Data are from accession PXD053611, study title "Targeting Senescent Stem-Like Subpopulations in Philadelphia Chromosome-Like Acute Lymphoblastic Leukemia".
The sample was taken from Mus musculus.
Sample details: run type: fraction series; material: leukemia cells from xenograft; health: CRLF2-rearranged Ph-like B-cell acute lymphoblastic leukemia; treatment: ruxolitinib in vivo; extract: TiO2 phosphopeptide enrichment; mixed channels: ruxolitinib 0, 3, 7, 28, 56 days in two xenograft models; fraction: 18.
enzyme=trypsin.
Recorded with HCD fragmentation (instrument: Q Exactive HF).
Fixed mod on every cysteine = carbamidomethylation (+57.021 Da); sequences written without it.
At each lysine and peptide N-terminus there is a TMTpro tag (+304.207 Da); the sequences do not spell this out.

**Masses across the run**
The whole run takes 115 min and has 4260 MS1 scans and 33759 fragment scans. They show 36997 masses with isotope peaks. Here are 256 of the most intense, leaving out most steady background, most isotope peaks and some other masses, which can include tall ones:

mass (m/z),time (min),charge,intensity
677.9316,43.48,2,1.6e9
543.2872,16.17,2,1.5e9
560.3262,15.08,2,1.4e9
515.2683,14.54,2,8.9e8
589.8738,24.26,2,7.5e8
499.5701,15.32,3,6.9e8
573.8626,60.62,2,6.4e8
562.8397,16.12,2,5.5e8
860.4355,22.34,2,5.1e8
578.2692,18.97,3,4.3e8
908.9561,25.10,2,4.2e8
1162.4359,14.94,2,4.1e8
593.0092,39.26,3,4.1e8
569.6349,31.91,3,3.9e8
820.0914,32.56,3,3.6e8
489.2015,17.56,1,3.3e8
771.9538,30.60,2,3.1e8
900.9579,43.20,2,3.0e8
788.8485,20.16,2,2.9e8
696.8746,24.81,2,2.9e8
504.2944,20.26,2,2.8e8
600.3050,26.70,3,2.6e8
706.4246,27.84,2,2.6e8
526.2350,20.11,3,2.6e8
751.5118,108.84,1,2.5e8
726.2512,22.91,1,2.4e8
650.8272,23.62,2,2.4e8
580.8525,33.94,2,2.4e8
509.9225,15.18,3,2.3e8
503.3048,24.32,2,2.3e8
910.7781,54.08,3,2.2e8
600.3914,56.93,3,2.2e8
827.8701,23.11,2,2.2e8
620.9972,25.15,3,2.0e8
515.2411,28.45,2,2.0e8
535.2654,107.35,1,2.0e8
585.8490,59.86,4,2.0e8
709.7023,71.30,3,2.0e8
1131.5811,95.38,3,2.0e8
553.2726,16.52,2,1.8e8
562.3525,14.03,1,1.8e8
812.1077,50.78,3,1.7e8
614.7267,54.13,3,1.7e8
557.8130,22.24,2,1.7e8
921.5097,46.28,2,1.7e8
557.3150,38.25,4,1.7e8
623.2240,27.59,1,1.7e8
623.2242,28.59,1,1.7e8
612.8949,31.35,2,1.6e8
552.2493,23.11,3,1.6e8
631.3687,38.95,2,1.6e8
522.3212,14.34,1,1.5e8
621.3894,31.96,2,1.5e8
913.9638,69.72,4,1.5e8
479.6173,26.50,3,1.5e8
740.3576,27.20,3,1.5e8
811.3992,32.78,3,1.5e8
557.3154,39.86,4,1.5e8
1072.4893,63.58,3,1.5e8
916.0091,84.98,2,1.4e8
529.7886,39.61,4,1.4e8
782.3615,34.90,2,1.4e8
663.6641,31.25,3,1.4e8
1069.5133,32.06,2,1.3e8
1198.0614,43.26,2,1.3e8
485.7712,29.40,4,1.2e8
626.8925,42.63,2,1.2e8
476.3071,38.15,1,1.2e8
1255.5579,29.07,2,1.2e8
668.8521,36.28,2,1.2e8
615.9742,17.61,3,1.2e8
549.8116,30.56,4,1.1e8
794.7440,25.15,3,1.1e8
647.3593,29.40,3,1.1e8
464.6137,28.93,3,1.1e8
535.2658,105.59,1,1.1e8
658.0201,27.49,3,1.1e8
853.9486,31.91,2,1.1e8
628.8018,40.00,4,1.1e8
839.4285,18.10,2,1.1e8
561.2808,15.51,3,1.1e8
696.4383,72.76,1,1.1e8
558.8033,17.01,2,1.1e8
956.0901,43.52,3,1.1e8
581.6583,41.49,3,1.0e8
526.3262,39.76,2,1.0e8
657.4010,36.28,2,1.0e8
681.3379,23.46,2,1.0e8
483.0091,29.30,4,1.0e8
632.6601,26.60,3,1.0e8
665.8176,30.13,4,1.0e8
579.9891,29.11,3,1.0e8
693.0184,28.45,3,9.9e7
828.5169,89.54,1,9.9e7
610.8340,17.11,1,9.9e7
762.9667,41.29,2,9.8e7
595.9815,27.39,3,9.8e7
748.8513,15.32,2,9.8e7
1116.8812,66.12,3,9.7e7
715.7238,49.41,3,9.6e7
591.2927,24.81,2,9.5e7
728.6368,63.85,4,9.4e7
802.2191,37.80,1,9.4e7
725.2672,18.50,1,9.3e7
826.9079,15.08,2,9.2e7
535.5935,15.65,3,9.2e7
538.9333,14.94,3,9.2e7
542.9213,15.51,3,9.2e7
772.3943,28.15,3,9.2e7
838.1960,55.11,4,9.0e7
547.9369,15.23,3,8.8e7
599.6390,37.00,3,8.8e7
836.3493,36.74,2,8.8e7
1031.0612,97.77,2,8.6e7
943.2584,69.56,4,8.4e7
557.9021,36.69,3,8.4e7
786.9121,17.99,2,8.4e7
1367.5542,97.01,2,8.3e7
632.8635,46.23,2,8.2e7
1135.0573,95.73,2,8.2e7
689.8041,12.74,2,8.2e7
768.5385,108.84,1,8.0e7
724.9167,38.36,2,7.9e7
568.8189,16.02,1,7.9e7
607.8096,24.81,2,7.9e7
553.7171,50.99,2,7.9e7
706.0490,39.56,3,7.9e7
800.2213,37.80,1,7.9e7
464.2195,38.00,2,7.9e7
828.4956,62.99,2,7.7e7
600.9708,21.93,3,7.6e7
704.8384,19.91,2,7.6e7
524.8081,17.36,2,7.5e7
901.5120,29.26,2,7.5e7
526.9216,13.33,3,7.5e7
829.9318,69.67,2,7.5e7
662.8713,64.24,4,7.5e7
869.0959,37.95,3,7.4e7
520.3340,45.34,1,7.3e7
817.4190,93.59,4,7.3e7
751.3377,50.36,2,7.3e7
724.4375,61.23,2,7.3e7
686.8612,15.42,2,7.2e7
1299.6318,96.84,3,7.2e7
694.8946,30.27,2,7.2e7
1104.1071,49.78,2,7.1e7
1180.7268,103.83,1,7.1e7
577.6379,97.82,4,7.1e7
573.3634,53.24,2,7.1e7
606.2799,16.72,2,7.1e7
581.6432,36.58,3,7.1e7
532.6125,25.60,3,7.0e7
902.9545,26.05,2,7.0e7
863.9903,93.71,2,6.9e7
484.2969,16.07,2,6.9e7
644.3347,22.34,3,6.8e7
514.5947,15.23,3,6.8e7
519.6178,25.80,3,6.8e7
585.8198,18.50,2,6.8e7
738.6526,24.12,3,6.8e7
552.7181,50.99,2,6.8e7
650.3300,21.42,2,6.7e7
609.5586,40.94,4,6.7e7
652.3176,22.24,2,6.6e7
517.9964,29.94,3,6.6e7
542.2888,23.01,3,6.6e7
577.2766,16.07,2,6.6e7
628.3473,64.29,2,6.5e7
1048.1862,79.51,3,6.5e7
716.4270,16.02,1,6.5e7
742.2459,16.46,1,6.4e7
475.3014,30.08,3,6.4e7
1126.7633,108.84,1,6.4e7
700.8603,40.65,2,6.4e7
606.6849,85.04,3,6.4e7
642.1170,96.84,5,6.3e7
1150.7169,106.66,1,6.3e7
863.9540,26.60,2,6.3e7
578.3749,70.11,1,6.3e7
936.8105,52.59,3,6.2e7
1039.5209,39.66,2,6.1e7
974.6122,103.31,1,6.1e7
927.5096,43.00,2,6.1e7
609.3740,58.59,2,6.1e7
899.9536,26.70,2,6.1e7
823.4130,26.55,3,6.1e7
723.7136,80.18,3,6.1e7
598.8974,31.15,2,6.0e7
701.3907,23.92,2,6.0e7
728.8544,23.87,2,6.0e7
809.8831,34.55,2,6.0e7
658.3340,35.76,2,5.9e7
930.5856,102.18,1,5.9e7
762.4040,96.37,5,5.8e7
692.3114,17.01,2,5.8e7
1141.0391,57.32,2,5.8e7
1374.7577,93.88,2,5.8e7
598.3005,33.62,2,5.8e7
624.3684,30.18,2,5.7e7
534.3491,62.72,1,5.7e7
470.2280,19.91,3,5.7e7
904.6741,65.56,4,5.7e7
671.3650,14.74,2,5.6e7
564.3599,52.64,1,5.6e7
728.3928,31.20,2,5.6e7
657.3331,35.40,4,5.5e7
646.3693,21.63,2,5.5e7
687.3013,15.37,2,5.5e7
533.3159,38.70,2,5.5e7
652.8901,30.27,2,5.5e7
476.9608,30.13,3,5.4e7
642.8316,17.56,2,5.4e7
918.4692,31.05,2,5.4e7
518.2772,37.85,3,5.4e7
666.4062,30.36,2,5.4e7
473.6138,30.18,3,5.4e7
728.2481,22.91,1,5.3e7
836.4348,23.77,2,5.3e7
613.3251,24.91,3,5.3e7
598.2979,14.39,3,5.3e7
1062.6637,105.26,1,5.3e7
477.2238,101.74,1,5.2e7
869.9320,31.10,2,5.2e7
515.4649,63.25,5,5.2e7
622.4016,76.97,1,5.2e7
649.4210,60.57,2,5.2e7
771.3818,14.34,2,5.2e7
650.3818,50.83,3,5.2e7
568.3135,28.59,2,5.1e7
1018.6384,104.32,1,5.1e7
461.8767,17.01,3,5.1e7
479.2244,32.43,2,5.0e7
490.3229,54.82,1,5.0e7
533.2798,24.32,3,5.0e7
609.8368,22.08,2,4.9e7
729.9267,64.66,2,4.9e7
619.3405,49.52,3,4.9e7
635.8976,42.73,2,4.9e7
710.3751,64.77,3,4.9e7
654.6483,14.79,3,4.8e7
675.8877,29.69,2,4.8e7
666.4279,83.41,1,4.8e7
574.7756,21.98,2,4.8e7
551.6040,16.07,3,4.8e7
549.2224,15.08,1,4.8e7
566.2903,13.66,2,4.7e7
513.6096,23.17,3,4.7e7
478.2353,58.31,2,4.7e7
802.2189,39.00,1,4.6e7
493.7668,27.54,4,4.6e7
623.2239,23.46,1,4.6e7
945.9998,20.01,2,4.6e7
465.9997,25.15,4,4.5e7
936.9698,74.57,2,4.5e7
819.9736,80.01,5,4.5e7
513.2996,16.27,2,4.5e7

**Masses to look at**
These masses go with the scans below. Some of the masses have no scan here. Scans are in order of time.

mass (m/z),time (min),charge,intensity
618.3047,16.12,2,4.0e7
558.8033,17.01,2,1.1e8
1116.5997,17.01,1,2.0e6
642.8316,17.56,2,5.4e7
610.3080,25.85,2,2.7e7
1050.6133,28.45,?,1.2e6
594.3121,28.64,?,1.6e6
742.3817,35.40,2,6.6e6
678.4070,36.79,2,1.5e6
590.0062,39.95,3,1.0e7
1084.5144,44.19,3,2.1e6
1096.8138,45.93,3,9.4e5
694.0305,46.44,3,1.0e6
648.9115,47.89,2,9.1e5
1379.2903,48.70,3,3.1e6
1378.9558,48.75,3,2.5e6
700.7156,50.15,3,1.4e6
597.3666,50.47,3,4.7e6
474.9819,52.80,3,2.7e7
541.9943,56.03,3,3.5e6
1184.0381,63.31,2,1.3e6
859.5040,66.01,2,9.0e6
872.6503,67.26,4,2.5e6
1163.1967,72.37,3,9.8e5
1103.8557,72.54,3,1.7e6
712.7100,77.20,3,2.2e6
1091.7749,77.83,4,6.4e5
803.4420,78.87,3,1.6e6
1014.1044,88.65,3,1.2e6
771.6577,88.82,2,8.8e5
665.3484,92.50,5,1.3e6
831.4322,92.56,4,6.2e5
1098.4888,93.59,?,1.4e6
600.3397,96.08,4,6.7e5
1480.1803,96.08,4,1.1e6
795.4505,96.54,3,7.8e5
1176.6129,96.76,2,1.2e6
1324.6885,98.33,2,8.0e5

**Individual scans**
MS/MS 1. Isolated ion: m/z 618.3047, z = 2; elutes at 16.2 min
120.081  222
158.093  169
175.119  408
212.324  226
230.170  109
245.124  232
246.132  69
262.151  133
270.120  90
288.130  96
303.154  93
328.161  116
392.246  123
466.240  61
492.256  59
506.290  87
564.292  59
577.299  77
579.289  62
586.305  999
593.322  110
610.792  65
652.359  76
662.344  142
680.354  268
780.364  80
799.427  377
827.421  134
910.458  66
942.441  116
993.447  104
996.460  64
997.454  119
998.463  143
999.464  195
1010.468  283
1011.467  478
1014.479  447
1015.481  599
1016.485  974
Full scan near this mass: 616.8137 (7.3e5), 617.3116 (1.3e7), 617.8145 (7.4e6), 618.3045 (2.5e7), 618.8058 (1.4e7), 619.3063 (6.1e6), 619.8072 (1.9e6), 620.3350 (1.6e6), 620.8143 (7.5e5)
Possible sequences:
#1 SNSSFM(ox)SR (99%)
Peak annotations:
120.081: imm. F
158.093: y1-NH3
175.119: y1
245.124: y2-NH3
262.151: y2
270.120: y4-NH3 2+
392.246: b1
492.256: y4-CH4SO
506.290: b2
579.289: y5-CH4SO
586.305: parent-CH4SO 2+
593.322: b3
652.359: a4
662.344: b4-H2O
680.354: b4
780.364: y7-CH4SO
799.427: a5
827.421: b5
910.458: b6-CH4SO

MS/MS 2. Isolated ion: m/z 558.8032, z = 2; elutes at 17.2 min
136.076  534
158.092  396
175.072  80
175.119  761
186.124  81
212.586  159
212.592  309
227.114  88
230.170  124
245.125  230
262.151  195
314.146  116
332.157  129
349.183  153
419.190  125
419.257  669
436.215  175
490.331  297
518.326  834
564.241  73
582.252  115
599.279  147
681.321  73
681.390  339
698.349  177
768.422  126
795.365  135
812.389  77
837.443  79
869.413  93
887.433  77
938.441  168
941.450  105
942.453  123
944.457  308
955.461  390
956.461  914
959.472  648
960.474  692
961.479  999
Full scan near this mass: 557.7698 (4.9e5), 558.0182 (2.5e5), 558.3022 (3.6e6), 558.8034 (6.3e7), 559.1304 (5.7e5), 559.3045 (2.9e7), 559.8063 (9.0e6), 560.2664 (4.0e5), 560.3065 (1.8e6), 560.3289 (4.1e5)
Possible sequences:
#1 NVYSSSR (99%)
Peak annotations:
136.076: imm. Y
158.092: y1-NH3
175.072: int SS
175.119: y1
245.125: y2-NH3
262.151: y2
332.157: y3-NH3
349.183: y3
419.190: y4-NH3
419.257: b1
436.215: y4
490.331: a2
518.326: b2
582.252: y5-NH3
599.279: y5
681.321: y6-NH3
681.390: b3
698.349: y6
768.422: b4
837.443: b5-H2O

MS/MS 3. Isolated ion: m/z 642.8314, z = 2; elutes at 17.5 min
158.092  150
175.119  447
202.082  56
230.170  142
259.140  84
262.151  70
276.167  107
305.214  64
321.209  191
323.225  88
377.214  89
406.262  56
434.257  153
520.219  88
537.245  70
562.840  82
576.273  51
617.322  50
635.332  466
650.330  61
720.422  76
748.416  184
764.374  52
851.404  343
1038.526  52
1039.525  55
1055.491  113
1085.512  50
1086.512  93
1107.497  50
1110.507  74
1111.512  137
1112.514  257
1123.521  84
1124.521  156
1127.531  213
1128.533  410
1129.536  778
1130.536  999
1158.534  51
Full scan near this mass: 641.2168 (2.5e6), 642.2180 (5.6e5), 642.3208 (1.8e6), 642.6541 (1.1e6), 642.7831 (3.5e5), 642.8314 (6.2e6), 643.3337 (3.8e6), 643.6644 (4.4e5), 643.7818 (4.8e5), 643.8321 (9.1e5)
Possible sequences:
#1 ESNICTTR (99%)
Peak annotations:
158.092: y1-NH3
175.119: y1
259.140: y2-NH3
276.167: y2
305.214: tag ion
377.214: y3
406.262: a1
434.257: b1
520.219: y4-NH3
537.245: y4
617.322: b3-H2O
635.332: b3
650.330: y5
720.422: a4
748.416: b4
764.374: y6
851.404: y7

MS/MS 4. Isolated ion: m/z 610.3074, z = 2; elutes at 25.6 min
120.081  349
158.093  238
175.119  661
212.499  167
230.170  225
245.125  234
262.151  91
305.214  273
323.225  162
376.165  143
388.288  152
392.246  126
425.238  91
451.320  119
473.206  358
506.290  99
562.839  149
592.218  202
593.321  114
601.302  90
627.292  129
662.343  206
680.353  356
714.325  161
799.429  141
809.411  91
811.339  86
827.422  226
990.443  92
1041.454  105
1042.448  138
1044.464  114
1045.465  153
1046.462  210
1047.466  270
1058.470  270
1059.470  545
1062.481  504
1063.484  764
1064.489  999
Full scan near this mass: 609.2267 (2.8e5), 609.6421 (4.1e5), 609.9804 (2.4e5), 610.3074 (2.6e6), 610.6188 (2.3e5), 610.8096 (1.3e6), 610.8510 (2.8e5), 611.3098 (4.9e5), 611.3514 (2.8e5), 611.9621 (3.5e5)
Relative to scan 1, this peptide measures about 15.99 Da lighter. Shared peaks include that scan's b1, b2, b3, b4, b5, y1 and y2.
Possible sequences:
#1 SNSSFMSR (99%)
Peak annotations:
120.081: imm. F
158.093: y1-NH3
175.119: y1
245.125: y2-NH3
262.151: y2
305.214: tag ion
376.165: y3-NH3
392.246: b1
506.290: b2
593.321: b3
601.302: parent-H2O 2+
627.292: y5
662.343: b4-H2O
680.353: b4
714.325: y6
799.429: a5
809.411: b5-H2O
811.339: y7-NH3
827.422: b5

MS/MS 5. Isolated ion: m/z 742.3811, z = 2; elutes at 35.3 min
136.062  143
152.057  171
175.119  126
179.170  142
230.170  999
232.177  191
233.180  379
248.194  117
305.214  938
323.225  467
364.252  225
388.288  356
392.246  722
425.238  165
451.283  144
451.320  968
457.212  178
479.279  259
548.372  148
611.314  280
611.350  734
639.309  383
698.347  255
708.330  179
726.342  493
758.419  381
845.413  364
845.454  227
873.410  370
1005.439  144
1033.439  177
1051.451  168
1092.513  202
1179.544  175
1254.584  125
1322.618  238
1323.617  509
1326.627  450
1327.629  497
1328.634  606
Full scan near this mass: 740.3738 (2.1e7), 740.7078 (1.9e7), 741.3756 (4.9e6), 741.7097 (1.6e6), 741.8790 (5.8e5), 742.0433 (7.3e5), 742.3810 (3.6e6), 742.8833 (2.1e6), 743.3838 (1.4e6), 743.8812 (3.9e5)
Possible sequences:
#1 SSCSFCK (99%)
Peak annotations:
305.214: tag ion
364.252: a1
392.246: b1
451.283: a2
451.320: y1
479.279: b2
611.314: a3
611.350: y2
639.309: b3
698.347: a4
708.330: b4-H2O
726.342: b4
758.419: y3
845.413: a5
845.454: y4
873.410: b5
1005.439: a6
1033.439: b6
1092.513: y6

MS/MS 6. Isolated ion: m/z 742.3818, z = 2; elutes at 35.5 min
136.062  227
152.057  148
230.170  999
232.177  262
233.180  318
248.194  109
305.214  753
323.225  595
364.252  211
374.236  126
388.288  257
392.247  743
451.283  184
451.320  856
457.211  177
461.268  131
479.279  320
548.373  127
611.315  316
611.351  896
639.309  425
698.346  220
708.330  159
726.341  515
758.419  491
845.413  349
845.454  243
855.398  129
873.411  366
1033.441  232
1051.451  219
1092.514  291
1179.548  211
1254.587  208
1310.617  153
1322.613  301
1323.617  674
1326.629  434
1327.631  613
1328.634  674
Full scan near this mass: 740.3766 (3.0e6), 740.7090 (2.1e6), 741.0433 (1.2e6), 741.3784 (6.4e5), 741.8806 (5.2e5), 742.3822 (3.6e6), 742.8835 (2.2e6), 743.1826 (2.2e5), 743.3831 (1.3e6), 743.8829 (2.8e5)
The same precursor as scan 5 and at about the same time. Shared peaks include scan 5's b4, b5, b6, y1, y2, y3, y4 and y6.
Possible sequences:
#1 SSCSFCK (99%)
Peak annotations:
305.214: tag ion
364.252: a1
392.247: b1
451.283: a2
451.320: y1
461.268: b2-H2O
479.279: b2
611.315: a3
611.351: y2
639.309: b3
698.346: a4
708.330: b4-H2O
726.341: b4
758.419: y3
845.413: a5
845.454: y4
855.398: b5-H2O
873.411: b5
1033.441: b6
1092.514: y6

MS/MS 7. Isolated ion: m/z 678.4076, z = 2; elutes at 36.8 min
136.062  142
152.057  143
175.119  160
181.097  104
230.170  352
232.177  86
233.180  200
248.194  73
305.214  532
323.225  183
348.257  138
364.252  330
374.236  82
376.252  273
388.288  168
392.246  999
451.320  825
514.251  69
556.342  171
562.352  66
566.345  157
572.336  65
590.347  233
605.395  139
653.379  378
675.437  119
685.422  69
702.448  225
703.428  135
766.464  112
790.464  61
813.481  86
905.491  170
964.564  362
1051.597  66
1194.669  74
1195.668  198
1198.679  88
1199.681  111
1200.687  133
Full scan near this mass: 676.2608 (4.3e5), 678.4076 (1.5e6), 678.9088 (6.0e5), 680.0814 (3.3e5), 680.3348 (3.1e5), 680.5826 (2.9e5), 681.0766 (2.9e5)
Possible sequences:
#1 SPTISDK (98%)
Peak annotations:
305.214: tag ion
364.252: a1
392.246: b1
451.320: y1
514.251: int PTISD
562.352: a3
566.345: y2
572.336: b3-H2O
590.347: b3
653.379: y3
675.437: a4
685.422: b4-H2O
703.428: b4
766.464: y4
790.464: b5
905.491: b6
964.564: y6

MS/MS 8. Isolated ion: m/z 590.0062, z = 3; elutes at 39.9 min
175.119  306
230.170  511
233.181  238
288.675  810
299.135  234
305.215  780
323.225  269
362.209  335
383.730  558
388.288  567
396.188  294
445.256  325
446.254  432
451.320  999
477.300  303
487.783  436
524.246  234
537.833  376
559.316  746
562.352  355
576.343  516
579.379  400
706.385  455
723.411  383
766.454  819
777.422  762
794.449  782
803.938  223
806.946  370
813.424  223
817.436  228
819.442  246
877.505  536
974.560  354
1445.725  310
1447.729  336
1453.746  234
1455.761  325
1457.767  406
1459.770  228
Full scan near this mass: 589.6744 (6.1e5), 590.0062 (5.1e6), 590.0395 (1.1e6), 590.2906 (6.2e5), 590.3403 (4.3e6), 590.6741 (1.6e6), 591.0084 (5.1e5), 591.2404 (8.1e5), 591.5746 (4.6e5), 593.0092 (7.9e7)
Possible sequences: no peptide assigned

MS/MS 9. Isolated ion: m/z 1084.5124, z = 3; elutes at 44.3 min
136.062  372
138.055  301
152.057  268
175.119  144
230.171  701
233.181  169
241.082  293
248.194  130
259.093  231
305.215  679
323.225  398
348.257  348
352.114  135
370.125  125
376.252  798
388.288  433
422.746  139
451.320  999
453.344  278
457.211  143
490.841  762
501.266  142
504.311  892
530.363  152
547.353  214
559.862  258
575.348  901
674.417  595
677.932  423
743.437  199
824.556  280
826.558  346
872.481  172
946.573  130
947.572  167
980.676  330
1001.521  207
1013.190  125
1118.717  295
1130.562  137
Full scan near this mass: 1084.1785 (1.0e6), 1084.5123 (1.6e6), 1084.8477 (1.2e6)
Possible sequences:
#1 AQAVS(ph)EEEEEEEGQSSS(ph)PKK as its M+1 isotope (75%)
#2 AQAVS(ph)EEEEEEEGQS(ph)SSPKK as its M+1 isotope (10%)
#3 AQAVS(ph)EEEEEEEGQSS(ph)SPKK as its M+1 isotope (10%)
Same sequence; the site is what is uncertain.
Peak annotations for the leading candidate:
241.082: int EE-H2O
259.093: int EE
305.215: tag ion
348.257: a1
376.252: b1
451.320: y1
490.841: y3 2+
504.311: b2
530.363: int PK
547.353: a3
575.348: b3
674.417: b4
743.437: b5-H3PO4
872.481: b6-H3PO4
980.676: y3
1001.521: b7-H3PO4
1130.562: b8-H3PO4

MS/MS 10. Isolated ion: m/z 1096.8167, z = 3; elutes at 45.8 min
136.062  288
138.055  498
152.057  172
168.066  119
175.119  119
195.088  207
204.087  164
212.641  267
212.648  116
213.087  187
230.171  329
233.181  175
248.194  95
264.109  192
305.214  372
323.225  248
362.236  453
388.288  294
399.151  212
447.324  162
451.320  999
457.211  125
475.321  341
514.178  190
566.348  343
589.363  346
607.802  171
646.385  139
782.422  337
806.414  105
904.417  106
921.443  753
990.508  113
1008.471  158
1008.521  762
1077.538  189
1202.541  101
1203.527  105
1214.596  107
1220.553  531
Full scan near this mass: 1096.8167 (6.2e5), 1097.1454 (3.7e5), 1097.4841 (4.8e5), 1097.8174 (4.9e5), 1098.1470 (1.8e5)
Possible sequences:
#1 GLNGCDSPDPDADDSVGHS(ph)PESEDK (90%)
Peak annotations:
195.088: int GH
213.087: int PD
305.214: tag ion
362.236: b1
399.151: int DPDA
447.324: a2
451.320: y1
475.321: b2
514.178: int PDADD
566.348: y2
589.363: b3
607.802: y8-H3PO4 2+
646.385: b4
782.422: y4
806.414: b5
904.417: b6-NH3
921.443: b6
990.508: y6-H2O
1008.471: b7
1008.521: y6
1077.538: y7-H3PO4
1202.541: b9-H2O
1203.527: b9-NH3
1214.596: y8-H3PO4
1220.553: b9

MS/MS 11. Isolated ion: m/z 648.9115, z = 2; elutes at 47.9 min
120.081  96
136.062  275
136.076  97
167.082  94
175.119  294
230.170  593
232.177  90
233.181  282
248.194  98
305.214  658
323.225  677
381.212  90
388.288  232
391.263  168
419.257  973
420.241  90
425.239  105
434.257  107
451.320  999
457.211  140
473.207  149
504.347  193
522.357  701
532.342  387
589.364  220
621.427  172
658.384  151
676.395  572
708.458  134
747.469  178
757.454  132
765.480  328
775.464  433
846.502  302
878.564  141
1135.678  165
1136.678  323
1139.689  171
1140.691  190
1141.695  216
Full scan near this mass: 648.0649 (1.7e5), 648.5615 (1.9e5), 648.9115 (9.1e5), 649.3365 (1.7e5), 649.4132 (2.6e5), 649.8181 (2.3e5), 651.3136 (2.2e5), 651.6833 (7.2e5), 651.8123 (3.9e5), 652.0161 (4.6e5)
Possible sequences:
#1 NLGSVAK (99%)
Peak annotations:
305.214: tag ion
391.263: a1
419.257: b1
451.320: y1
504.347: a2
522.357: y2
532.342: b2
589.364: b3
621.427: y3
658.384: b4-H2O
676.395: b4
708.458: y4
747.469: y5-H2O
757.454: b5-H2O
765.480: y5
775.464: b5
846.502: b6
878.564: y6

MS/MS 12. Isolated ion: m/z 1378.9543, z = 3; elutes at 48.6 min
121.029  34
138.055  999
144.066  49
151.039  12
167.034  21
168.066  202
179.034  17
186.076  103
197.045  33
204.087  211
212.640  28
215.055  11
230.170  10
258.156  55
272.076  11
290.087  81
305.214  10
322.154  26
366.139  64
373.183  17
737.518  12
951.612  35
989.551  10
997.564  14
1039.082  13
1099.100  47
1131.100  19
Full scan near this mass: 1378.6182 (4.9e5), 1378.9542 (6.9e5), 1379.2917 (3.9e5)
Possible sequences: no peptide assigned

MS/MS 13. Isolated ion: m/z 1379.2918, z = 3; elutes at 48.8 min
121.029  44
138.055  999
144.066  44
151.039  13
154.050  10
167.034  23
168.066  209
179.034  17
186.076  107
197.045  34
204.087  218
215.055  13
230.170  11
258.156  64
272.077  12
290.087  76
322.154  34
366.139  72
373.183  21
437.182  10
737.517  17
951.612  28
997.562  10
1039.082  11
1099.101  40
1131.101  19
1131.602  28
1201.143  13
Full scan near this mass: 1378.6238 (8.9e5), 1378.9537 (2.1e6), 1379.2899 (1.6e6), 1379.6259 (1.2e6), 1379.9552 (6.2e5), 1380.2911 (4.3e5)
Possible sequences: no reliable match

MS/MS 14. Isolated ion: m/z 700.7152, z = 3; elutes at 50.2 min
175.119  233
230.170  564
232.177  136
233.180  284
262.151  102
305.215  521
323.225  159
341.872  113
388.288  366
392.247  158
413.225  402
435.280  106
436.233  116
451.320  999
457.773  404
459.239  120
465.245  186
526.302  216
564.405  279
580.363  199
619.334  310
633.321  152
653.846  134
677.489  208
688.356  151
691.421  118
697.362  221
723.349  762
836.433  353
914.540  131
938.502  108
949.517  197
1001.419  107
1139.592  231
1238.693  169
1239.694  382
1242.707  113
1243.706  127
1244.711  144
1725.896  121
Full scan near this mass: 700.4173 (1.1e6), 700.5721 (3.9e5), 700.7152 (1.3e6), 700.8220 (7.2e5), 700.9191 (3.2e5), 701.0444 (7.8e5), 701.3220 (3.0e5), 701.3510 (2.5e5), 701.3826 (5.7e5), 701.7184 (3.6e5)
Possible sequences:
#1 CKPM(ox)SYEEK (90%)
Peak annotations:
305.215: tag ion
451.320: y1
465.245: b1
580.363: y2
1139.592: y7-CH4SO

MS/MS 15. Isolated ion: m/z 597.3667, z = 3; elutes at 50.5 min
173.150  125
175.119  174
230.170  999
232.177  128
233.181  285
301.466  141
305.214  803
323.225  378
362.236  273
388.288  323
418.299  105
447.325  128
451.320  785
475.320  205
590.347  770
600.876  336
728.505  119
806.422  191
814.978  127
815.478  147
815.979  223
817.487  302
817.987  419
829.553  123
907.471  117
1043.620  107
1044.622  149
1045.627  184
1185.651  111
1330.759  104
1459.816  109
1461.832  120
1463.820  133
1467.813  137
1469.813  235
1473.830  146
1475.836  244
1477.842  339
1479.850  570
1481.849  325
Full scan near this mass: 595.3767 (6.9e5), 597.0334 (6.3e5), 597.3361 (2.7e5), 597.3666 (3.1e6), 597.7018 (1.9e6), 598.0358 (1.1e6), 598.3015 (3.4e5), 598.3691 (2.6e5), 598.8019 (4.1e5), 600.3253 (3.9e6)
Possible sequences:
#1 GLDSETKK (99%)
Peak annotations:
305.214: tag ion
362.236: b1
447.325: a2
451.320: y1
475.320: b2
590.347: b3
600.876: y5 2+
806.422: b5
907.471: b6

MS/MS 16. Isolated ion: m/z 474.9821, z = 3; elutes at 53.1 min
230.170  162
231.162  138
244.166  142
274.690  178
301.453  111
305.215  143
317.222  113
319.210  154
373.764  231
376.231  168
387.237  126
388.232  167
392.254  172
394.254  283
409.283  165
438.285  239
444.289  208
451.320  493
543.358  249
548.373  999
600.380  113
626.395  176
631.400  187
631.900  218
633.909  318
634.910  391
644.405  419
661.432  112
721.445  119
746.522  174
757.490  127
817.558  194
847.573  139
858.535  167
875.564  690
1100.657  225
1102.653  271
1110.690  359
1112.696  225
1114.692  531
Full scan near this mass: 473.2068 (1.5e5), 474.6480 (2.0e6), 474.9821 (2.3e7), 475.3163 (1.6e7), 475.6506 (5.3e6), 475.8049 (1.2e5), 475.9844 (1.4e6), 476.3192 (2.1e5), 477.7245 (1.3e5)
Possible sequences: no peptide assigned

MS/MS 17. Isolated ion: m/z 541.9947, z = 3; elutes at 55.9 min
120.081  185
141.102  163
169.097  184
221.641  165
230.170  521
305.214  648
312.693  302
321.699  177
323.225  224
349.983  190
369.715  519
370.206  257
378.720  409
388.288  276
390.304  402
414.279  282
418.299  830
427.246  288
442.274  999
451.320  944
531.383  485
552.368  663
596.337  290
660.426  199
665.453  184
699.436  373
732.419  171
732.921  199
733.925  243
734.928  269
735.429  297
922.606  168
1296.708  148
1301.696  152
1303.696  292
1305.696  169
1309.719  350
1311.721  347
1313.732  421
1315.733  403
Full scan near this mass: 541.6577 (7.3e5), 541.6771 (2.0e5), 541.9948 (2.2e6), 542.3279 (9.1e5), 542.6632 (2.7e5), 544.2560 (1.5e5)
Possible sequences:
#1 ILEENNRK (98%)
Peak annotations:
305.214: tag ion
390.304: a1
418.299: b1
451.320: y1
531.383: b2
660.426: b3

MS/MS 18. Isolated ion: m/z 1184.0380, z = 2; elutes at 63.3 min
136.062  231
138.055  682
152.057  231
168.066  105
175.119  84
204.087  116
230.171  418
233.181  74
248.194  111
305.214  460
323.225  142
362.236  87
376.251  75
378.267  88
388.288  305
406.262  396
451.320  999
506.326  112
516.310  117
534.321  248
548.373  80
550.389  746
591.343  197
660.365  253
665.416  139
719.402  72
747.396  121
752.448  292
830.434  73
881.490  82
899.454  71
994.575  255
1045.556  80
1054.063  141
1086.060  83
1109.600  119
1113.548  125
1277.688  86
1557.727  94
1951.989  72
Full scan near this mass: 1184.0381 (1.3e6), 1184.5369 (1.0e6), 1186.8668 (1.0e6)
Possible sequences:
#1 TQGS(ph)SM(ox)S(ph)VDLESDVK (65%)
#2 TQGSS(ph)M(ox)S(ph)VDLESDVK (30%)
Same sequence; the site is what is uncertain.
Peak annotations for the leading candidate:
305.214: tag ion
378.267: a1
406.262: b1
451.320: y1
506.326: a2
516.310: b2-H2O
534.321: b2
550.389: y2
591.343: b3
660.365: b4-H3PO4
665.416: y3
747.396: b5-H3PO4
752.448: y4
881.490: y5
994.575: y6
1109.600: y7
1277.688: y9-H3PO4

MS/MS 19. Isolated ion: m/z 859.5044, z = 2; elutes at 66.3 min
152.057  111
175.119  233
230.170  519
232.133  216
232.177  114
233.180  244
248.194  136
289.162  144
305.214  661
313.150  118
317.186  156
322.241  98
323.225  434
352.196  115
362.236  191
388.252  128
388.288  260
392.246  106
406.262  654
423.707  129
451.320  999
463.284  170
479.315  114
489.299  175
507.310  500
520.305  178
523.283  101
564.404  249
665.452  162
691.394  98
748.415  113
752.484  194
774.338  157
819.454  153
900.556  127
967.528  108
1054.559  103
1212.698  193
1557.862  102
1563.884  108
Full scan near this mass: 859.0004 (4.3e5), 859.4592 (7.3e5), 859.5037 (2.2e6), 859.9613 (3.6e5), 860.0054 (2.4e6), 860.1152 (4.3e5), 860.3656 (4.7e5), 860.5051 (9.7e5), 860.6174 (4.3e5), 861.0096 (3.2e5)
Possible sequences:
#1 TTPSQFSTLK (99%)
Peak annotations:
305.214: tag ion
313.150: int PSQ
406.262: b1
451.320: y1
479.315: a2
489.299: b2-H2O
507.310: b2
564.404: y2
665.452: y3
691.394: b4
752.484: y4
819.454: b5

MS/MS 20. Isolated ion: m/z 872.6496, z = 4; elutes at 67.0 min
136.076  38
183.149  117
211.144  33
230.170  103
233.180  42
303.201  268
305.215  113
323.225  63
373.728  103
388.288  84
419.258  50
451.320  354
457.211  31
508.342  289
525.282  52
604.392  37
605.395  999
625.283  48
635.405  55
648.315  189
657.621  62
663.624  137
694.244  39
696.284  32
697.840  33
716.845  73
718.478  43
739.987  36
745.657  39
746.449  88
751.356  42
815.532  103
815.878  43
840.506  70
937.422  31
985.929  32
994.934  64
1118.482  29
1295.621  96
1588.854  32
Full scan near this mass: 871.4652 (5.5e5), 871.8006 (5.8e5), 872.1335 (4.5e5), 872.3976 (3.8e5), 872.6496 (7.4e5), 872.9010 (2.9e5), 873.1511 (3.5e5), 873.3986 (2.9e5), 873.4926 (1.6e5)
Possible sequences:
#1 GRLDSSEMDHS(ph)ENEDYTM(ox)SSPLPGK as its M+1 isotope (99%)
Peak annotations:
136.076: imm. Y
183.149: int PL-CO
211.144: int PL
303.201: y3 2+
305.215: tag ion
373.728: b4 2+
451.320: y1
508.342: y2
525.282: b7 2+
605.395: y3
648.315: b9 2+
696.284: b15 3+
716.845: b10 2+
718.478: y4
746.449: b4
751.356: b11-H3PO4 2+
815.532: y5
815.878: b12-H3PO4 2+
937.422: b14-H3PO4 2+
994.934: b15-H3PO4 2+
1295.621: b9

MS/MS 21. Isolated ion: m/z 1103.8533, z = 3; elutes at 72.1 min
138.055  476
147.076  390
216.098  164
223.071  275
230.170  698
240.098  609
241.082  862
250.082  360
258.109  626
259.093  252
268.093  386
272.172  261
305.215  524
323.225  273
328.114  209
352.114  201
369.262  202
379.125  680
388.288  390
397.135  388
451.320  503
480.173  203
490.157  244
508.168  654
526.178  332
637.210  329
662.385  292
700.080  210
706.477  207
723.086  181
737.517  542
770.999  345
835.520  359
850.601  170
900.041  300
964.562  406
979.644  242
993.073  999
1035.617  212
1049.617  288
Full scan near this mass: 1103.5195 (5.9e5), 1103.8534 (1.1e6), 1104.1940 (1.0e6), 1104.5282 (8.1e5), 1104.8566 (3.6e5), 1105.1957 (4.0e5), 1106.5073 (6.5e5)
Possible sequences:
#1 KLEKEEEEGISQES(ph)S(ph)EEEQ (50%)
#2 KLEKEEEEGIS(ph)QESS(ph)EEEQ (25%)
#3 KLEKEEEEGIS(ph)QES(ph)SEEEQ (25%)
Same sequence; the site is what is uncertain.
Peak annotations for the leading candidate:
147.076: y1
258.109: y2-H2O
259.093: y2-NH3
305.215: tag ion
369.262: b1 2+
706.477: b4 2+
737.517: b1
770.999: b5 2+
835.520: b6 2+
850.601: b2
900.041: b7 2+
964.562: b8 2+
979.644: b3
993.073: b9 2+
1049.617: b10 2+

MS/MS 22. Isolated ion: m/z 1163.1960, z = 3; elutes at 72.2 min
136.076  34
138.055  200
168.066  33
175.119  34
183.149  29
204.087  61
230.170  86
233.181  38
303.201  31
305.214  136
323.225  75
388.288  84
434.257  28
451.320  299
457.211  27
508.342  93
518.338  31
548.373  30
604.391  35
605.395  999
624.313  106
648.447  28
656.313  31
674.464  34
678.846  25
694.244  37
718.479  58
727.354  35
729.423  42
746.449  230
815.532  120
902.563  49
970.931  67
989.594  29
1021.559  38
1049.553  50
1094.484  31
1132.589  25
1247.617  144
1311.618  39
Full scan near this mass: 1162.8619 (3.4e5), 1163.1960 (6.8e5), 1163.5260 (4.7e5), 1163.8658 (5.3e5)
Possible sequences:
#1 GRLDSSEM(ox)DHS(ph)ENEDYTMSSPLPGK as its M+1 isotope (40%)
#2 GRLDSSEM(ox)DHSENEDYT(ph)MSSPLPGK as its M+1 isotope (30%)
#3 GRLDSSEM(ox)DHSENEDY(ph)TMSSPLPGK as its M+1 isotope (15%)
#4 another sequence or form (15%)
Same sequence; the site is what is uncertain.
Peak annotations for the leading candidate:
136.076: imm. Y
303.201: y3 2+
305.214: tag ion
451.320: y1
508.342: y2
518.338: b2
605.395: y3
656.313: b9 2+
718.479: y4
729.423: b4-NH3
746.449: b4
815.532: y5
902.563: y6
989.594: y7
1021.559: a7
1049.553: b7
1132.589: b8-CH4SO
1247.617: b9-CH4SO
1311.618: b9

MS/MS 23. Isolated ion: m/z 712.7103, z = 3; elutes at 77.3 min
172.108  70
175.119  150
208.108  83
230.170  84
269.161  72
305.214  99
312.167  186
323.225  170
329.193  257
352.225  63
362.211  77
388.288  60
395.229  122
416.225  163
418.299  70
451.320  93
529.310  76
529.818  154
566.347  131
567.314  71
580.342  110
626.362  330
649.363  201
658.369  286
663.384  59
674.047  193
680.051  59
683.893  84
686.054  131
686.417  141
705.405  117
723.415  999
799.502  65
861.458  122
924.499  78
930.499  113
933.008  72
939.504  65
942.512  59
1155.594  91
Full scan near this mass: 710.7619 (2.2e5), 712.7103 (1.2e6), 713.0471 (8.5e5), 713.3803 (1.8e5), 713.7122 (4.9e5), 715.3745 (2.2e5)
Possible sequences:
#1 LRELAGNTSS(ph)PPLSPGR (95%)
Peak annotations:
175.119: y1
305.214: tag ion
312.167: y3-NH3
329.193: y3
352.225: b3 2+
362.211: y7 2+
395.229: int PPLS
416.225: y4
418.299: b1
529.310: y5
529.818: b7 2+
580.342: b8 2+
626.362: y6
658.369: b10-H3PO4 2+
680.051: parent-H3PO4 3+
686.417: b3-NH3
705.405: y7-H2O
723.415: y7
799.502: b4-NH3

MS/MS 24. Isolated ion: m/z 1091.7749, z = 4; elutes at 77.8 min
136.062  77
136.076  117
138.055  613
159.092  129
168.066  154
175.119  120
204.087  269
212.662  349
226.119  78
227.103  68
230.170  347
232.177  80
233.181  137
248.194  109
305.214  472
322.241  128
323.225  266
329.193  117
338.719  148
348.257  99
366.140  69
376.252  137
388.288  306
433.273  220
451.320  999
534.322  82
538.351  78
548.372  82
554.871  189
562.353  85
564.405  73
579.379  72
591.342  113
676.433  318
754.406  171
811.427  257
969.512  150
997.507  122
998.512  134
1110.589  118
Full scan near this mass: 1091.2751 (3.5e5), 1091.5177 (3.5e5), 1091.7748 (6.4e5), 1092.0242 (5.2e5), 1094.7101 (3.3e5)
Possible sequences:
#1 QTGYGWICQECDS(ph)SSSKEDENEAEKK as its M+2 isotope (25%)
#2 QTGYGWICQECDSS(ph)SSKEDENEAEKK as its M+2 isotope (20%)
#3 QTGYGWICQECDSSS(ph)SKEDENEAEKK as its M+2 isotope (20%)
#4 QTGYGWICQECDSSSS(ph)KEDENEAEKK as its M+2 isotope (20%)
Same sequence; the site is what is uncertain.
Peak annotations for the leading candidate:
136.076: imm. Y
159.092: imm. W
305.214: tag ion
433.273: b1
451.320: y1
534.322: b2
591.342: b3
754.406: b4
811.427: b5
969.512: a6
997.507: b6
998.512: b6 13C
1110.589: b7

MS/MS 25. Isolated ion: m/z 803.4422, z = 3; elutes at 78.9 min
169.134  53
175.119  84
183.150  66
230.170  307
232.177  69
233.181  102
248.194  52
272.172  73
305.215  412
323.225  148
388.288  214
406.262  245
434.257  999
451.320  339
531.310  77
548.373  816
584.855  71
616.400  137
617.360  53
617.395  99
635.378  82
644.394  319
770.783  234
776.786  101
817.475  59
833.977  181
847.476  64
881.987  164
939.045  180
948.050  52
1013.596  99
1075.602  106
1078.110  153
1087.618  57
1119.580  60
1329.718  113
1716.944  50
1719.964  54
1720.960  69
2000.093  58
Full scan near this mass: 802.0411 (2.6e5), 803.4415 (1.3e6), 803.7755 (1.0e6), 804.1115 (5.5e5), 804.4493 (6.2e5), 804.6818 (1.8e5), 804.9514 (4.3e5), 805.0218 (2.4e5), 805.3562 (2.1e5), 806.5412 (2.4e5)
Possible sequences:
#1 EPLPGLTREPVAES(ph)PK (99%)
Peak annotations:
305.215: tag ion
406.262: a1
434.257: b1
451.320: y1
531.310: b2
548.373: y2
584.855: b8 2+
616.400: a3
617.395: y3-H3PO4
644.394: b3
770.783: parent-H3PO4 3+
817.475: y5-H3PO4
833.977: y13-H3PO4 2+
847.476: b13 2+
881.987: b14-H3PO4 2+
939.045: y15-H3PO4 2+
1013.596: y7-H3PO4

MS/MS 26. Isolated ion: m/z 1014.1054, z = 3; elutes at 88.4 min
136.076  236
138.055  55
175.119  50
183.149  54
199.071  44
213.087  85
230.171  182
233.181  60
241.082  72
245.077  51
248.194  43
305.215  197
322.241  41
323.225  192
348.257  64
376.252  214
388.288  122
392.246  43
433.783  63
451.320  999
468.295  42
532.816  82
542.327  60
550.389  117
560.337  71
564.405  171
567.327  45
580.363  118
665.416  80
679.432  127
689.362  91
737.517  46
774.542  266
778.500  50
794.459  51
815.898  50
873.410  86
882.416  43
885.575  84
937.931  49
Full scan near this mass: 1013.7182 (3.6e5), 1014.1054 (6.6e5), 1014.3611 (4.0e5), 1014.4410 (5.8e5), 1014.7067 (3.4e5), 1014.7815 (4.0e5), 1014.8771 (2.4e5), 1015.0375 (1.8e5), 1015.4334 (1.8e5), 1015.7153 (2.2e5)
Possible sequences:
#1 KES(ph)ES(ph)EDS(ph)S(ph)DDEPLIK (98%)
Peak annotations:
305.215: tag ion
433.783: b2 2+
451.320: y1
468.295: b3-H3PO4 2+
532.816: b4-H3PO4 2+
564.405: y2
567.327: y7 2+
737.517: b1
774.542: y4
885.575: y5-H2O

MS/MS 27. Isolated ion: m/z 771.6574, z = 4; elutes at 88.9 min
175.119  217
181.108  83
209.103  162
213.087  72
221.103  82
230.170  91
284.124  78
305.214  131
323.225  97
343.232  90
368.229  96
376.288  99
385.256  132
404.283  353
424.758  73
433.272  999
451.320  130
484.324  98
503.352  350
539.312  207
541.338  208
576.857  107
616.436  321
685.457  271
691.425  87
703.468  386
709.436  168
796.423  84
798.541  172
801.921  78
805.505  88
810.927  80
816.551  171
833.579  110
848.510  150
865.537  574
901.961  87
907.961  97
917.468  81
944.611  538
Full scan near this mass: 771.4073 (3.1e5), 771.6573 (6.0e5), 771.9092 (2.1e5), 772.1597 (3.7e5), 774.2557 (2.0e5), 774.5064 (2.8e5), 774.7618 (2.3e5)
Possible sequences:
#1 VVLSLQHAPDATSNST(ph)PDPQRVPLR as its M+1 isotope (45%)
#2 VVLSLQHAPDATS(ph)NSTPDPQRVPLR as its M+1 isotope (20%)
#3 VVLSLQHAPDATSNS(ph)TPDPQRVPLR as its M+1 isotope (20%)
#4 VVLSLQHAPDAT(ph)SNSTPDPQRVPLR as its M+1 isotope (15%)
Same sequence; the site is what is uncertain.
Peak annotations for the leading candidate:
175.119: y1
181.108: int HA-CO
209.103: int HA
213.087: int PD
284.124: int APD
305.214: tag ion
368.229: y3-NH3
376.288: a1
385.256: y3
404.283: b1
424.758: y7-NH3 2+
433.272: y7 2+
484.324: y4
503.352: b2
539.312: y9 2+
541.338: b7 2+
576.857: b8 2+
616.436: b3
685.457: b4-H2O
691.425: int PQRVPL
703.468: b4
798.541: b5-H2O
810.927: y15-H3PO4 2+
816.551: b5
848.510: y7-NH3
865.537: y7
944.611: b6

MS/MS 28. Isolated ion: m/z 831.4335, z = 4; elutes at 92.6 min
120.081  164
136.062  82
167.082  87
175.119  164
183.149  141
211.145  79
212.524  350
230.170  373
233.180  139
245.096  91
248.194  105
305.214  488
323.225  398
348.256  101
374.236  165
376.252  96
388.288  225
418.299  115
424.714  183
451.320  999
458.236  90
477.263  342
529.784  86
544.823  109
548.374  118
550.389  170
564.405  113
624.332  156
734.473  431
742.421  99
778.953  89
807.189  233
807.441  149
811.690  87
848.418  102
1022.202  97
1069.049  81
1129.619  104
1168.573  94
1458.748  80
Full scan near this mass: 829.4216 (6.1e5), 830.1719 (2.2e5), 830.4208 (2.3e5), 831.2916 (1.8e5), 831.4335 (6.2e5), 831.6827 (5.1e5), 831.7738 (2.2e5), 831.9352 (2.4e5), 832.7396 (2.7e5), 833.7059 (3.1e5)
Possible sequences:
#1 GDFHSPIVLGRPPNTEDRES(ph)PSVK (90%)
Peak annotations:
120.081: imm. F
305.214: tag ion
424.714: b5 2+
451.320: y1
477.263: b2
529.784: b7 2+
544.823: y7-H3PO4 2+
550.389: y2
624.332: b3
734.473: y4
742.421: b11 2+
848.418: b5
1069.049: b17 2+

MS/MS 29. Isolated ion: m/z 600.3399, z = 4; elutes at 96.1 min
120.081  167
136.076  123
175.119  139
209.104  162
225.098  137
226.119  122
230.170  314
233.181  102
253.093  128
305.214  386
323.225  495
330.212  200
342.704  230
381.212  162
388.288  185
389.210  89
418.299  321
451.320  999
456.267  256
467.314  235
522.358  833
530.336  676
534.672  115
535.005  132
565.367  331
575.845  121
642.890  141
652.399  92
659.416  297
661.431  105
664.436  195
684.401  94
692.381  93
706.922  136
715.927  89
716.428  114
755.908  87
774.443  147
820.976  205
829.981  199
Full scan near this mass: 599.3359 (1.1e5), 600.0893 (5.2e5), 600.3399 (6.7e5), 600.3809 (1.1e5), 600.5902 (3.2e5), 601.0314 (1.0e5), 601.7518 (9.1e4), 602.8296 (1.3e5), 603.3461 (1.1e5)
Possible sequences:
#1 LFVIRGS(ph)PQQIDHAK as its M+1 isotope (99%)
Peak annotations:
120.081: imm. F
209.104: int HA
225.098: int DH-CO
226.119: int PQ
253.093: int DH
305.214: tag ion
330.212: y3 2+
418.299: b1
451.320: y1
467.314: b5 2+
522.358: y2
530.336: b7-H3PO4 2+
565.367: b2
642.890: b9-H3PO4 2+
659.416: y3
664.436: b3
706.922: b10-H3PO4 2+
755.908: b10 2+
774.443: y4
820.976: b12-H3PO4 2+

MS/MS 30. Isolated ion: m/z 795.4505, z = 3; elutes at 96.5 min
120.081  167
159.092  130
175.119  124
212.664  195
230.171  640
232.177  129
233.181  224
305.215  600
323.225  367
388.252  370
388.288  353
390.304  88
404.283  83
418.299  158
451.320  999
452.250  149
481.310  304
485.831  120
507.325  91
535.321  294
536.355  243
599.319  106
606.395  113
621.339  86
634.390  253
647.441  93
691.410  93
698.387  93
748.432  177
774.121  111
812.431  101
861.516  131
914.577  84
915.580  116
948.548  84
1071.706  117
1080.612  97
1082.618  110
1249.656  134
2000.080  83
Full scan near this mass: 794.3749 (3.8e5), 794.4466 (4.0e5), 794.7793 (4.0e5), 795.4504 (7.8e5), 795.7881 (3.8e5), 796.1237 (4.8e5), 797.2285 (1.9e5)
Possible sequences:
#1 M(ox)FVGGLSWDTSKK (90%)
Peak annotations:
120.081: imm. F
159.092: imm. W
305.215: tag ion
451.320: y1
452.250: b1
485.831: y3 2+
535.321: b2-CH4SO
536.355: y4 2+
599.319: b2
634.390: b3-CH4SO
691.410: b4-CH4SO
698.387: b3
748.432: b5-CH4SO
774.121: parent-CH4SO 3+
812.431: b5
861.516: b6-CH4SO
948.548: b7-CH4SO
1071.706: y4
1249.656: b9-CH4SO

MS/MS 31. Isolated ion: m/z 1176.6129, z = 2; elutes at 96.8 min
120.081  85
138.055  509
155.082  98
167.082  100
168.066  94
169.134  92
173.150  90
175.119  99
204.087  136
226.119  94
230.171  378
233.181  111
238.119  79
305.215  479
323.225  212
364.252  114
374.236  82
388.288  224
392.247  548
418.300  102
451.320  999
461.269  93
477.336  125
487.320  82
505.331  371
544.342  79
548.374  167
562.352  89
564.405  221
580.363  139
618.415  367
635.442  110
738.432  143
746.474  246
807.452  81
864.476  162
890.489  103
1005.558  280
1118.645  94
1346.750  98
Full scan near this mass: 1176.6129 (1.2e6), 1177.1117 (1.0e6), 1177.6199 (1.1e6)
Possible sequences:
#1 SLLQGSDLLDTS(ph)GTEK (90%)
#2 SLLQGSDLLDT(ph)SGTEK (10%)
Same sequence; the site is what is uncertain.
Peak annotations for the leading candidate:
305.215: tag ion
364.252: a1
392.247: b1
451.320: y1
477.336: a2
487.320: b2-H2O
505.331: b2
562.352: y2-H2O
580.363: y2
618.415: b3
738.432: y4
746.474: b4
807.452: y5-H3PO4
1005.558: b7
1118.645: b8
1346.750: b10

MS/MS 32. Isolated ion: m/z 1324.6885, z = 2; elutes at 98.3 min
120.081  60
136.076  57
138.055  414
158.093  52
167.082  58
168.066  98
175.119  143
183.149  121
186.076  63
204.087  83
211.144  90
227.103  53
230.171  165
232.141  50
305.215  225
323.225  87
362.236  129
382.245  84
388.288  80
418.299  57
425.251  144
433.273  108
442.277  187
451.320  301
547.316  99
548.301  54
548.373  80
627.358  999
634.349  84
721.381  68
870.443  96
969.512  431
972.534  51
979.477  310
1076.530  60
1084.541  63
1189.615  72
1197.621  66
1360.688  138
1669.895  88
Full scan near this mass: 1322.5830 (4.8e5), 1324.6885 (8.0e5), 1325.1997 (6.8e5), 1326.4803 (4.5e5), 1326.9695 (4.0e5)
Possible sequences:
#1 GANSSSGNPLVYLDVGADGQPLGR (99%)
Peak annotations:
136.076: imm. Y
158.093: y1-NH3
175.119: y1
183.149: int PL-CO
211.144: int PL
232.141: y2
305.215: tag ion
362.236: b1
425.251: y4-NH3
433.273: b2
442.277: y4
547.316: b3
627.358: y6
634.349: b4
721.381: b5
870.443: y9
969.512: y10
979.477: b8
1076.530: b9
1084.541: y11
1189.615: b10
1197.621: y12
1360.688: y13
1669.895: y16

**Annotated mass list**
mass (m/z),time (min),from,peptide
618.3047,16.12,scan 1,SNSSFM(ox)SR
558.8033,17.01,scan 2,NVYSSSR
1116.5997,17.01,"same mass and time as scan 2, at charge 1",NVYSSSR
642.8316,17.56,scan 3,ESNICTTR
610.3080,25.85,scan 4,SNSSFMSR
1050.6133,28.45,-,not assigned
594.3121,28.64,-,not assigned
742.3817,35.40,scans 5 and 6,SSCSFCK
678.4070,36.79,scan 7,SPTISDK
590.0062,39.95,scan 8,not assigned
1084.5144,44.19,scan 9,AQAVS(ph)EEEEEEEGQSSS(ph)PKK as its M+1 isotope (site uncertain)
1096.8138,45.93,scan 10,GLNGCDSPDPDADDSVGHS(ph)PESEDK
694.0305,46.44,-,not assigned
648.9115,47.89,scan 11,NLGSVAK
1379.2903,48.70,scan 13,not assigned
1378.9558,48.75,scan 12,not assigned
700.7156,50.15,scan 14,CKPM(ox)SYEEK
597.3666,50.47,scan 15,GLDSETKK
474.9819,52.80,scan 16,not assigned
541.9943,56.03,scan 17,ILEENNRK
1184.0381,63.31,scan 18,TQGS(ph)SM(ox)S(ph)VDLESDVK (site uncertain)
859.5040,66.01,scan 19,TTPSQFSTLK
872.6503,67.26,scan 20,GRLDSSEMDHS(ph)ENEDYTM(ox)SSPLPGK as its M+1 isotope
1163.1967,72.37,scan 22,GRLDSSEM(ox)DHS(ph)ENEDYTMSSPLPGK as its M+1 isotope (site uncertain)
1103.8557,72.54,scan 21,KLEKEEEEGISQES(ph)S(ph)EEEQ (site uncertain)
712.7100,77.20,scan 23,LRELAGNTSS(ph)PPLSPGR
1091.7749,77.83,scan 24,QTGYGWICQECDS(ph)SSSKEDENEAEKK as its M+2 isotope (site uncertain)
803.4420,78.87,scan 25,EPLPGLTREPVAES(ph)PK
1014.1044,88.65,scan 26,KES(ph)ES(ph)EDS(ph)S(ph)DDEPLIK
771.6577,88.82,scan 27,VVLSLQHAPDATSNST(ph)PDPQRVPLR as its M+1 isotope (site uncertain)
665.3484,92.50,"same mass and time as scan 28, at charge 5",GDFHSPIVLGRPPNTEDRES(ph)PSVK
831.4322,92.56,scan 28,GDFHSPIVLGRPPNTEDRES(ph)PSVK
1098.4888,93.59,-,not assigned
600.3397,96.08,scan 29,LFVIRGS(ph)PQQIDHAK as its M+1 isotope
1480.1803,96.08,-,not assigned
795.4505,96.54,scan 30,M(ox)FVGGLSWDTSKK
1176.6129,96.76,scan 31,SLLQGSDLLDTS(ph)GTEK (site uncertain)
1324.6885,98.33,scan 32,GANSSSGNPLVYLDVGADGQPLGR